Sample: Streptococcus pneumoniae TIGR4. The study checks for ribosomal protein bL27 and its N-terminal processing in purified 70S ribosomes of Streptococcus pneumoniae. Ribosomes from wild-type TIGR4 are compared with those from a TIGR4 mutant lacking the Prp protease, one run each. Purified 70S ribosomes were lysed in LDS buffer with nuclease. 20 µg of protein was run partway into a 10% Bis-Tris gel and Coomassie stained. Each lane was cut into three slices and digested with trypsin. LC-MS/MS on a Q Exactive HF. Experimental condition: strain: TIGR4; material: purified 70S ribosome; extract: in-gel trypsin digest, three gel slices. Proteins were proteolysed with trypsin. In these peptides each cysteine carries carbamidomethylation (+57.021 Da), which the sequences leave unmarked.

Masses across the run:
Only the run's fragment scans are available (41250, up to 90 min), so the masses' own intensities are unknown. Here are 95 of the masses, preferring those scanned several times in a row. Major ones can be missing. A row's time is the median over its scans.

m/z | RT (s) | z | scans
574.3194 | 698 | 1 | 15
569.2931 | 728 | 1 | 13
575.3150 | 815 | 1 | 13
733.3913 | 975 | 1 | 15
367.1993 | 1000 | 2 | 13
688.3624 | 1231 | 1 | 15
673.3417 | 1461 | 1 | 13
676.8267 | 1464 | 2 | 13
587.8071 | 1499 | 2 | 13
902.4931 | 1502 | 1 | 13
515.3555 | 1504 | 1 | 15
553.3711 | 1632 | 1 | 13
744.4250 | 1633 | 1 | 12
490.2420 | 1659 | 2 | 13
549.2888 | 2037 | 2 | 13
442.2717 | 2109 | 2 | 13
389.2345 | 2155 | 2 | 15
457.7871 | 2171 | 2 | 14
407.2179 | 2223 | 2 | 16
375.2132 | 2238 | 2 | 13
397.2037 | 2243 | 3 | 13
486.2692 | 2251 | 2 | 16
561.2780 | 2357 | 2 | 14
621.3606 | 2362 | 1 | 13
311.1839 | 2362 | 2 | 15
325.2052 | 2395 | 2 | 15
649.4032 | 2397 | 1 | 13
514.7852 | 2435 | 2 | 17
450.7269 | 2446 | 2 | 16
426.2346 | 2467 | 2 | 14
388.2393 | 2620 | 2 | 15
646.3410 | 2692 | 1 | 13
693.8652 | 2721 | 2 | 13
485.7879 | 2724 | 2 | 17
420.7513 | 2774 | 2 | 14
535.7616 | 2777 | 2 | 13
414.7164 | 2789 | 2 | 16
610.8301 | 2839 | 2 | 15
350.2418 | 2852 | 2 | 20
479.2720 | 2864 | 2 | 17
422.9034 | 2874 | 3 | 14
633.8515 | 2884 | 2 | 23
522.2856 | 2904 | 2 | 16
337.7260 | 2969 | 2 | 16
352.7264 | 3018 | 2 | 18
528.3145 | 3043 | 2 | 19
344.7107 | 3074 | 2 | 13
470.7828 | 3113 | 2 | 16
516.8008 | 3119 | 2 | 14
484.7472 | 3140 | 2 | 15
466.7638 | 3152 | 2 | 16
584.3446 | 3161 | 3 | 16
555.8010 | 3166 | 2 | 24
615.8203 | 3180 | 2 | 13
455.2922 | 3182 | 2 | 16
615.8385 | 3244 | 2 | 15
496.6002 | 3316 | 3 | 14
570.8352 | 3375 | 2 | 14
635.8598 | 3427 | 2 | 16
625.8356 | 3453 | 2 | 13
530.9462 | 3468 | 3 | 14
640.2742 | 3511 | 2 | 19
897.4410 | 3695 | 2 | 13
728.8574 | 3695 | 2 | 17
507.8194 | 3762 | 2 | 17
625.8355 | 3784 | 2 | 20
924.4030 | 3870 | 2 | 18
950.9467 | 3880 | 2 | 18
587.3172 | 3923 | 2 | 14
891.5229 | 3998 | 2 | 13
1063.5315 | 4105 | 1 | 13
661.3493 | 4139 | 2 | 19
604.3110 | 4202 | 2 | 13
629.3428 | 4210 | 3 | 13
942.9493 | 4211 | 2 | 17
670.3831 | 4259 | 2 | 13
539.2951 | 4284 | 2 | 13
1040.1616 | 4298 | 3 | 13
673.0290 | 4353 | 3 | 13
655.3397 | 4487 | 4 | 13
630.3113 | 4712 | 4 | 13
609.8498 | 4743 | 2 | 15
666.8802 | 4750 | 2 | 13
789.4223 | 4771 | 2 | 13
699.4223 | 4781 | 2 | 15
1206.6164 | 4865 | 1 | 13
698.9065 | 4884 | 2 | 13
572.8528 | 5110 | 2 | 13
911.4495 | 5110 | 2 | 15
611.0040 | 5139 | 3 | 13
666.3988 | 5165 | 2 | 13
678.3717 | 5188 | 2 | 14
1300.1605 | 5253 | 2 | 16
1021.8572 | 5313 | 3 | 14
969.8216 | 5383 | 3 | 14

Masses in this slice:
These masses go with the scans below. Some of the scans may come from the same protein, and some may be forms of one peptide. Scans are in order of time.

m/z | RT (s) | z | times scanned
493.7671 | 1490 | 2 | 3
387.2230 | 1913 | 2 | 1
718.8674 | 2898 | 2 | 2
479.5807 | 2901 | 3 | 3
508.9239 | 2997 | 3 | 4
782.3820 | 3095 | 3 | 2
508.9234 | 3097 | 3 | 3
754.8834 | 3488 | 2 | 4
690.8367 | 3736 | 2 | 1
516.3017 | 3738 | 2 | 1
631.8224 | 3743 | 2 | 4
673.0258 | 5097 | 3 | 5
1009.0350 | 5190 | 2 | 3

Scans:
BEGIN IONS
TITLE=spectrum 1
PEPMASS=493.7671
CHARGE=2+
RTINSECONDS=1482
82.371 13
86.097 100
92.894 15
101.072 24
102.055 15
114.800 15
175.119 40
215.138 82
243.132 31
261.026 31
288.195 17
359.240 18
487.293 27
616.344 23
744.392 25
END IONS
What each peak is: [(86.097, "Imm-L/I"), (215.138, "a2+"), (175.119, "y1+"), (243.132, "b2+"), (487.293, "y4+"), (744.392, "y6+"), (101.072, "Imm-Q"), (616.344, "y5+"), (359.240, "y3+"), (102.055, "Imm-E")]
Proposed sequence: LEQEQALR (almost certain)

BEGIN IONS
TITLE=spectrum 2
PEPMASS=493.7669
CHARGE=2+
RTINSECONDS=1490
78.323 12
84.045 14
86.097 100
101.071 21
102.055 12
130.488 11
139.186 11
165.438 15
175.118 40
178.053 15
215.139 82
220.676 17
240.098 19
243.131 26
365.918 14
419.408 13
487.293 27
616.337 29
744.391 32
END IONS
Same precursor as scan 1 and at about the same time. The peaks in common include scan 1's b2+, y1+, y4+, y5+ and y6+.
What each peak is: [(86.097, "Imm-L/I"), (215.139, "a2+"), (175.118, "y1+"), (744.391, "y6+"), (616.337, "y5+"), (487.293, "y4+"), (243.131, "b2+"), (101.071, "Imm-Q"), (102.055, "Imm-E")]
Proposed sequence: LEQEQALR (almost certain)

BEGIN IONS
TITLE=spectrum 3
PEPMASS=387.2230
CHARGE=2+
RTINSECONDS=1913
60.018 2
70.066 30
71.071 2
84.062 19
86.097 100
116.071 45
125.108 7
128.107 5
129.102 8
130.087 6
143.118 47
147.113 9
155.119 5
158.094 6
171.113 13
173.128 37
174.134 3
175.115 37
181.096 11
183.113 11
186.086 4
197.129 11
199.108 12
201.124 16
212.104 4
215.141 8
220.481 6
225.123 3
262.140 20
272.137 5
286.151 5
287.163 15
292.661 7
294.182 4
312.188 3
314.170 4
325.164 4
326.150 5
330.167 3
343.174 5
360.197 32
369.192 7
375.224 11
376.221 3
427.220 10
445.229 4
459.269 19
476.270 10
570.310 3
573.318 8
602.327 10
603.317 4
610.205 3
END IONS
What each peak is: [(86.097, "Imm-L/I"), (173.128, "a2+"), (70.066, "Imm-P"), (262.140, "y2+"), (201.124, "b2+"), (287.163, "y5++"), (171.113, "int PT-CO"), (199.108, "int PT"), (197.129, "int TI-H2O"), (181.096, "int PT-H2O"), (375.224, "y3+"), (183.113, "b2-H2O+"), (427.220, "int PTID"), (476.270, "y4+"), (147.113, "y1+"), (573.318, "y5+"), (129.102, "y1-H2O+"), (215.141, "int TI"), (130.087, "y1-NH3+"), (330.167, "int TID"), (71.071, "Imm-P isotope")]
Proposed sequence: LSPTIDK (more likely than not)

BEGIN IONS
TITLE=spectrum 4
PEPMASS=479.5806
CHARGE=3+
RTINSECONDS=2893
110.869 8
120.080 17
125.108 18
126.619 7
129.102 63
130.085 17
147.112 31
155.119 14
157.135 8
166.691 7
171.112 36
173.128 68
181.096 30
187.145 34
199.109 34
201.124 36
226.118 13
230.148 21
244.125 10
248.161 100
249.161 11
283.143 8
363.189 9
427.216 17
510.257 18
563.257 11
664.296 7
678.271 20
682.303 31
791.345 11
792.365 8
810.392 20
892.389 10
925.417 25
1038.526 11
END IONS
What each peak is: [(248.161, "y2+"), (173.128, "a2+"), (129.102, "y1-H2O+"), (201.124, "b2+"), (171.112, "int PT-CO"), (199.109, "int PT"), (147.112, "y1+"), (682.303, "y6+"), (181.096, "int PT-H2O"), (925.417, "y8+"), (230.148, "y2-H2O+"), (810.392, "y7+"), (510.257, "y4+"), (120.080, "Imm-F"), (130.085, "y1-NH3+"), (427.216, "int PTID"), (1038.526, "y9+"), (363.189, "y3+"), (664.296, "y6-H2O+")]
Proposed sequence: LSPTIDKGDFDTK (almost certain)

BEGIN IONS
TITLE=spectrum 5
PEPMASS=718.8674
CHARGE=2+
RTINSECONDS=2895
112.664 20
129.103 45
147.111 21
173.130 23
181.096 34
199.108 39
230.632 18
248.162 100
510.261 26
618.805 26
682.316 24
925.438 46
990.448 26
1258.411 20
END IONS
Same neutral mass as scan 4, at another charge and at about the same time. The peaks in common include scan 4's y1+, y2+, y4+, y6+ and y8+.
What each peak is: [(248.162, "y2+"), (925.438, "y8+"), (129.103, "y1-H2O+"), (199.108, "int PT"), (510.261, "y4+"), (618.805, "y11++"), (682.316, "y6+"), (173.130, "a2+"), (147.111, "y1+")]
Proposed sequence: LSPTIDKGDFDTK (almost certain)

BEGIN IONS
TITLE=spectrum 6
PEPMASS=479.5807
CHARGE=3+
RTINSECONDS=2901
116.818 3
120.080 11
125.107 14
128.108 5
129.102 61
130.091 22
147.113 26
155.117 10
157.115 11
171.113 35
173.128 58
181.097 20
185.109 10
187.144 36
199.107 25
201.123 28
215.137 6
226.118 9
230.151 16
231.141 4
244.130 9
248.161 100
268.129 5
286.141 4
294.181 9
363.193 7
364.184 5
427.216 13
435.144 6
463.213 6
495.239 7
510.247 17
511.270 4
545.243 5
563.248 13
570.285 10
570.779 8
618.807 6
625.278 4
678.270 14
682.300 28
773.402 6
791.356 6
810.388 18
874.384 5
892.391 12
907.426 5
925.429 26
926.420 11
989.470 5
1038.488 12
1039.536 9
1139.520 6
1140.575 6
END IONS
The same neutral mass as scan 5, in a different charge state and at about the same time. The peaks in common include that scan's y1+, y2+, y6+, y8+ and y11++.
What each peak is: [(248.161, "y2+"), (129.102, "y1-H2O+"), (173.128, "a2+"), (187.144, "int TI-CO"), (171.113, "int PT-CO"), (682.300, "y6+"), (201.123, "b2+"), (925.429, "y8+"), (147.113, "y1+"), (199.107, "int PT"), (181.097, "int PT-H2O"), (810.388, "y7+"), (510.247, "y4+"), (230.151, "y2-H2O+"), (427.216, "int PTID"), (120.080, "Imm-F"), (570.285, "y10++"), (244.130, "int DK"), (363.193, "y3+"), (463.213, "y8++"), (215.137, "int TI"), (618.807, "y11++"), (268.129, "int SPT-H2O"), (907.426, "y8-H2O+"), (625.278, "y5+"), (286.141, "int SPT")]
Proposed sequence: LSPTIDKGDFDTK (almost certain)

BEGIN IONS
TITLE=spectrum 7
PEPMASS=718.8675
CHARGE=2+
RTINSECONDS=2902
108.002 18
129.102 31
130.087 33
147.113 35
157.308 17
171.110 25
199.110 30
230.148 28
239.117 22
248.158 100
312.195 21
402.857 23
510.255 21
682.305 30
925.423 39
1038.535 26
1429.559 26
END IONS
Same neutral mass as scan 6, at another charge and at about the same time. Shared peaks include that scan's y1+, y2+, y4+, y6+ and y8+.
What each peak is: [(248.158, "y2+"), (925.423, "y8+"), (147.113, "y1+"), (130.087, "y1-NH3+"), (129.102, "y1-H2O+"), (682.305, "y6+"), (230.148, "y2-H2O+"), (510.255, "y4+")]
Proposed sequence: LSPTIDKGDFDTK (highly likely)

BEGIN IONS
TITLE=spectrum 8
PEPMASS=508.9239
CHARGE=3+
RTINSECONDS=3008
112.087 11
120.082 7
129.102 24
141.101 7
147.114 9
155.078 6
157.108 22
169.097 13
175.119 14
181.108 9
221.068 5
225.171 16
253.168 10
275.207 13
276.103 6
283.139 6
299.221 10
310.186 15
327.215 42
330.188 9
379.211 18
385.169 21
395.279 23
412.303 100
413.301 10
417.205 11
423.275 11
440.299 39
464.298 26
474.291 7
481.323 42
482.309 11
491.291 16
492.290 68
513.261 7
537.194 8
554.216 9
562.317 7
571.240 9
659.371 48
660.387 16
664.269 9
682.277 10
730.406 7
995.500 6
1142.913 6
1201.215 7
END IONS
What each peak is: [(659.371, "y6+"), (129.102, "y1-H2O+"), (491.291, "y4+"), (275.207, "y2+"), (682.277, "b5+"), (554.216, "b4+"), (330.188, "y6++"), (147.114, "y1+"), (664.269, "b5-H2O+"), (537.194, "b4-NH3+"), (120.082, "Imm-F"), (562.317, "y5+"), (730.406, "y7+"), (276.103, "b2+")]
Proposed sequence: QM[+15.9949]FMQLAPATDKK (more likely than not) or QMFM[+15.9949]QLAPATDKK (less likely)
The doubt is over which residue is modified.

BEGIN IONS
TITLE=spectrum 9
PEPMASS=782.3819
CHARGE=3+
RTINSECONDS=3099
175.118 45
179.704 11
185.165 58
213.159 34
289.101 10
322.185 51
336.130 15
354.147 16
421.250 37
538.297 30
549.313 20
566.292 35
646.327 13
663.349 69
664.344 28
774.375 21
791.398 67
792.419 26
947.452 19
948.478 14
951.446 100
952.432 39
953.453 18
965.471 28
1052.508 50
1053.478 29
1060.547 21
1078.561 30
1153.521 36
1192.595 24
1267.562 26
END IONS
What each peak is: [(951.446, "y7+"), (663.349, "b6+"), (185.165, "a2+"), (322.185, "y2+"), (1052.508, "y8+"), (175.118, "y1+"), (421.250, "y3+"), (1153.521, "y9+"), (566.292, "b5+"), (213.159, "b2+"), (538.297, "a5+"), (1078.561, "b10+"), (965.471, "b9+"), (1267.562, "y10+"), (1192.595, "b11+"), (1060.547, "b10-H2O+"), (774.375, "y6-NH3+"), (549.313, "y4+"), (947.452, "b9-H2O+"), (646.327, "y5-NH3+")]
Proposed sequence: IVESHPNTSLNTTCQNQVFR (almost certain)

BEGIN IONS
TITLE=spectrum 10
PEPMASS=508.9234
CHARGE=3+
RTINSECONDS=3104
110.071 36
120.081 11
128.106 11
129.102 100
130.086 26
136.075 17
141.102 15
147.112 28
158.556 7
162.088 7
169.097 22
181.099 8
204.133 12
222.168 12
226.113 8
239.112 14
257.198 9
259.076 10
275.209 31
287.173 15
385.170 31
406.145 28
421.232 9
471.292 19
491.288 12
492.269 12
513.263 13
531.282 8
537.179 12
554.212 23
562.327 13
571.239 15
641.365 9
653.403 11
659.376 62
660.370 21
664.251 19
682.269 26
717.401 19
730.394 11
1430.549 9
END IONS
What each peak is: [(129.102, "y1-H2O+"), (659.376, "y6+"), (385.170, "int PATD"), (275.209, "y2+"), (147.112, "y1+"), (406.145, "b3-NH3+"), (682.269, "b5+"), (130.086, "y1-NH3+"), (554.212, "b4+"), (664.251, "b5-H2O+"), (562.327, "y5+"), (491.288, "y4+"), (537.179, "b4-NH3+"), (120.081, "Imm-F"), (259.076, "b2-NH3+"), (257.198, "y2-H2O+"), (641.365, "y6-H2O+")]
Proposed sequence: QM[+15.9949]FMQLAPATDKK (almost certain)

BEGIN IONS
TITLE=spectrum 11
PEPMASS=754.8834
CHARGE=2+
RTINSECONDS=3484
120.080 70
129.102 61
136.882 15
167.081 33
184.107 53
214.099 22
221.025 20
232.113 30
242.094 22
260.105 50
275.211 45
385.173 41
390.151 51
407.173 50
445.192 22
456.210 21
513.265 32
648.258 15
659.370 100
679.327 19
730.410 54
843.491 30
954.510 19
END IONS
What each peak is: [(659.370, "y6+"), (120.080, "Imm-F"), (129.102, "y1-H2O+"), (730.410, "y7+"), (390.151, "b3-NH3+"), (260.105, "b2+"), (407.173, "b3+"), (275.211, "y2+"), (385.173, "int PATD"), (513.265, "int PATDK"), (232.113, "a2+"), (843.491, "y8+"), (242.094, "b2-H2O+"), (648.258, "b5-H2O+")]
Proposed sequence: QMFMQLAPATDKK (almost certain)

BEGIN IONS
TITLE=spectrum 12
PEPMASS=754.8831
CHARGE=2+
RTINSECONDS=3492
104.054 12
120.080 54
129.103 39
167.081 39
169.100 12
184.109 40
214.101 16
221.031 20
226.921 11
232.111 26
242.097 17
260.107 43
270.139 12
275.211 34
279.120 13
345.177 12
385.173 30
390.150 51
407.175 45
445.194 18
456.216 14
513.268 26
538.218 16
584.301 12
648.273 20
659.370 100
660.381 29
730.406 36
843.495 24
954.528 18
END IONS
Same precursor as scan 11 and at about the same time. Recurring here: scan 11's b2+, b3+, y2+, y6+, y7+ and y8+.
What each peak is: [(659.370, "y6+"), (120.080, "Imm-F"), (390.150, "b3-NH3+"), (407.175, "b3+"), (260.107, "b2+"), (129.103, "y1-H2O+"), (730.406, "y7+"), (275.211, "y2+"), (385.173, "int PATD"), (513.268, "int PATDK"), (232.111, "a2+"), (843.495, "y8+"), (648.273, "b5-H2O+"), (954.528, "y9-NH3+"), (242.097, "b2-H2O+"), (538.218, "b4+"), (104.054, "Imm-M"), (345.177, "int TDK")]
Proposed sequence: QMFMQLAPATDKK (almost certain)

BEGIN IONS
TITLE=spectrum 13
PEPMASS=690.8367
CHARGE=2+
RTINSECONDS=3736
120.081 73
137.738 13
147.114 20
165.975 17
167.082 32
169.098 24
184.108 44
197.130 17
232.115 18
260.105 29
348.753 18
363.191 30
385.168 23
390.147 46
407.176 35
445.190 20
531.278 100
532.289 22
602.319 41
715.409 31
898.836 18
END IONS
Against scan 12, this peptide measures about 128.09 Da lighter. The peaks in common include scan 12's b2+ and b3+. Moved by the same mass: scan 12's y2+ to 147.114 (y1+ here), y6+ to 531.278 (y5+ here), y7+ to 602.319 (y6+ here), y8+ to 715.409 (y7+ here).
What each peak is: [(531.278, "y5+"), (120.081, "Imm-F"), (390.147, "b3-NH3+"), (602.319, "y6+"), (407.176, "b3+"), (715.409, "y7+"), (363.191, "y3+"), (260.105, "b2+"), (169.098, "int AP"), (147.114, "y1+"), (232.115, "a2+")]
Proposed sequence: QMFMQLAPATDK (almost certain)

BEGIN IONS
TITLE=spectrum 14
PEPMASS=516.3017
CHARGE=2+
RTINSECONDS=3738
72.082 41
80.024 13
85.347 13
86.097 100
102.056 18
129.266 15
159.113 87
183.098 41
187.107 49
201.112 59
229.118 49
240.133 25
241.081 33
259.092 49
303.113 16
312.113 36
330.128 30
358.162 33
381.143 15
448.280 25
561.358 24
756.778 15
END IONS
What each peak is: [(86.097, "Imm-L/I"), (229.118, "b2+"), (358.162, "b3+"), (448.280, "y4+"), (561.358, "y5+"), (102.056, "Imm-E")]
Proposed sequence: LDEILTSLK (almost certain)

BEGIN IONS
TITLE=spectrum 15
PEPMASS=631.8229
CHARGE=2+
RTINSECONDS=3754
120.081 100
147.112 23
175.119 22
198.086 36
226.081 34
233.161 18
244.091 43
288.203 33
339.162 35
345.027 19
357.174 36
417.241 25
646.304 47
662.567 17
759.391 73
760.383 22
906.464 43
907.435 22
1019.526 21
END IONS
What each peak is: [(120.081, "Imm-F"), (759.391, "y6+"), (646.304, "y5+"), (244.091, "b2+"), (906.464, "y7+"), (357.174, "b3+"), (339.162, "b3-H2O+"), (226.081, "b2-H2O+"), (288.203, "y2+"), (417.241, "y3+"), (175.119, "y1+"), (1019.526, "y8+")]
Proposed sequence: QDLFINDEIR (almost certain)

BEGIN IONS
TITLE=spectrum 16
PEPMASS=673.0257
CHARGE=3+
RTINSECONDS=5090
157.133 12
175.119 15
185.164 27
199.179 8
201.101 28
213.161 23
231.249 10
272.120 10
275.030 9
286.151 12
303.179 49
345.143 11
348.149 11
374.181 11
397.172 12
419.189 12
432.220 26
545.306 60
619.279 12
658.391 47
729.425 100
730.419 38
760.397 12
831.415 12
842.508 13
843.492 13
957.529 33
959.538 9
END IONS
What each peak is: [(729.425, "y6+"), (545.306, "y4+"), (303.179, "y2+"), (658.391, "y5+"), (957.529, "y8+"), (185.164, "a2+"), (432.220, "y3+"), (213.161, "b2+"), (175.119, "y1+"), (842.508, "y7+"), (831.415, "b8+"), (760.397, "b7+"), (419.189, "int AEFA"), (286.151, "y2-NH3+"), (345.143, "int TQD")]
Proposed sequence: VLAEFAEATQDIAIIEQR (almost certain)

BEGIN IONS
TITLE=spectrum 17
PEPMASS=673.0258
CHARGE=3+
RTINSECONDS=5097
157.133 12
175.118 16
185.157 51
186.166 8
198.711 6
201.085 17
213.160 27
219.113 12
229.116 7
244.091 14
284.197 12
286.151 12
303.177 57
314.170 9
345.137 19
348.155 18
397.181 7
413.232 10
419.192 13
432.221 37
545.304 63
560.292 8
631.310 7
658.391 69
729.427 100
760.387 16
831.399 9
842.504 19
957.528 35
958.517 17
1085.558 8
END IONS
The same precursor as scan 16 and at about the same time. Shared peaks include that scan's y1+, y2+, y3+, y4+, y5+, y6+, y7+ and y8+.
What each peak is: [(729.427, "y6+"), (658.391, "y5+"), (545.304, "y4+"), (303.177, "y2+"), (432.221, "y3+"), (957.528, "y8+"), (213.160, "b2+"), (842.504, "y7+"), (348.155, "int AEF"), (201.085, "int AE"), (175.118, "y1+"), (760.387, "b7+"), (244.091, "int QD"), (419.192, "int AEFA"), (286.151, "y2-NH3+"), (219.113, "int FA"), (284.197, "b3+"), (314.170, "int LAE")]
Proposed sequence: VLAEFAEATQDIAIIEQR (almost certain)

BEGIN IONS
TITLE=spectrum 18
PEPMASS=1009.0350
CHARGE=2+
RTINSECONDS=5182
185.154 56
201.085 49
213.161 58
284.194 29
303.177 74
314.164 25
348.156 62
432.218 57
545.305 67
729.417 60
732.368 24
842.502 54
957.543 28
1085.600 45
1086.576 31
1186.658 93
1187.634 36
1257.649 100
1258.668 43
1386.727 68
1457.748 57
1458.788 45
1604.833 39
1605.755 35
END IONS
Same neutral mass as scan 17, in a different charge state. Recurring here: that scan's b2+, b3+, y2+, y3+, y4+, y6+, y7+ and y8+.
What each peak is: [(1186.658, "y10+"), (303.177, "y2+"), (1386.727, "y12+"), (545.305, "y4+"), (348.156, "int AEF"), (729.417, "y6+"), (213.161, "b2+"), (1457.748, "y13+"), (432.218, "y3+"), (842.502, "y7+"), (201.085, "int AE"), (1085.600, "y9+"), (1604.833, "y14+"), (284.194, "b3+"), (957.543, "y8+")]
Proposed sequence: VLAEFAEATQDIAIIEQR (almost certain)

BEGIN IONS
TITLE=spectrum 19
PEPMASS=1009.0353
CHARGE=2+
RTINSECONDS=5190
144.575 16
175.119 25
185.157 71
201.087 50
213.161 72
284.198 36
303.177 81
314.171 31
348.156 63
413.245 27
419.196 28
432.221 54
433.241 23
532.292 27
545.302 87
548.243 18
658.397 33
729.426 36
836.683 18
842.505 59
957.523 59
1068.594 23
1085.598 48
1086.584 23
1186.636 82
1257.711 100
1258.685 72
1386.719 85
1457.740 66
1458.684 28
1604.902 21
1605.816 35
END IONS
The same neutral mass as scan 17, in a different charge state, but 2 min later. Shared peaks include scan 17's y1+, y2+, y3+, y4+, y5+, y6+, y7+ and y8+.
What each peak is: [(545.302, "y4+"), (1386.719, "y12+"), (1186.636, "y10+"), (303.177, "y2+"), (213.161, "b2+"), (1457.740, "y13+"), (348.156, "int AEF"), (842.505, "y7+"), (957.523, "y8+"), (432.221, "y3+"), (201.087, "int AE"), (1085.598, "y9+"), (729.426, "y6+"), (284.198, "b3+"), (658.397, "y5+"), (314.171, "int LAE"), (419.196, "int AEFA"), (413.245, "b4+"), (175.119, "y1+")]
Proposed sequence: VLAEFAEATQDIAIIEQR (almost certain)

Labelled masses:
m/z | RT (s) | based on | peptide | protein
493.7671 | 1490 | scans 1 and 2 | LEQEQALR | blpH
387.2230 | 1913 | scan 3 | LSPTIDK (uncertain) | infC, if the peptide is right
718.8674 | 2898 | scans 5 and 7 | LSPTIDKGDFDTK | infC
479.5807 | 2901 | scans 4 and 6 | LSPTIDKGDFDTK | infC
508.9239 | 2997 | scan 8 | QM[+15.9949]FMQLAPATDKK (site uncertain) | infC
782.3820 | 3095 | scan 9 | IVESHPNTSLNTTCQNQVFR | blpH
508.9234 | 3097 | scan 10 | QM[+15.9949]FMQLAPATDKK | infC
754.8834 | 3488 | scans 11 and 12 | QMFMQLAPATDKK | infC
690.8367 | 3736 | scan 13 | QMFMQLAPATDK | infC
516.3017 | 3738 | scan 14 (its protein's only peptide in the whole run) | LDEILTSLK | SP_1557 (or a close relative) (rests on one peptide)
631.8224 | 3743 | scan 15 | QDLFINDEIR | infC
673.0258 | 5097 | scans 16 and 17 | VLAEFAEATQDIAIIEQR | infC
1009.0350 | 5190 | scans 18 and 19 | VLAEFAEATQDIAIIEQR | infC

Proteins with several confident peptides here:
- Scans 1, 2 and 9: 2 peptides of Sensor histidine kinase BlpH (blpH, A0A0H2UNS8). These scans cover residues 224-231 and 418-437 of its 446 residues.
- Scans 4, 5, 6, 7, 8, 10, 11, 12, 13, 15, 16, 17, 18 and 19: 5 peptides of Translation initiation factor IF-3 (infC, P65144). These scans cover residues 16-25, 103-115, 149-166 and 173-185 of its 185 residues. Scan 3 may belong here too.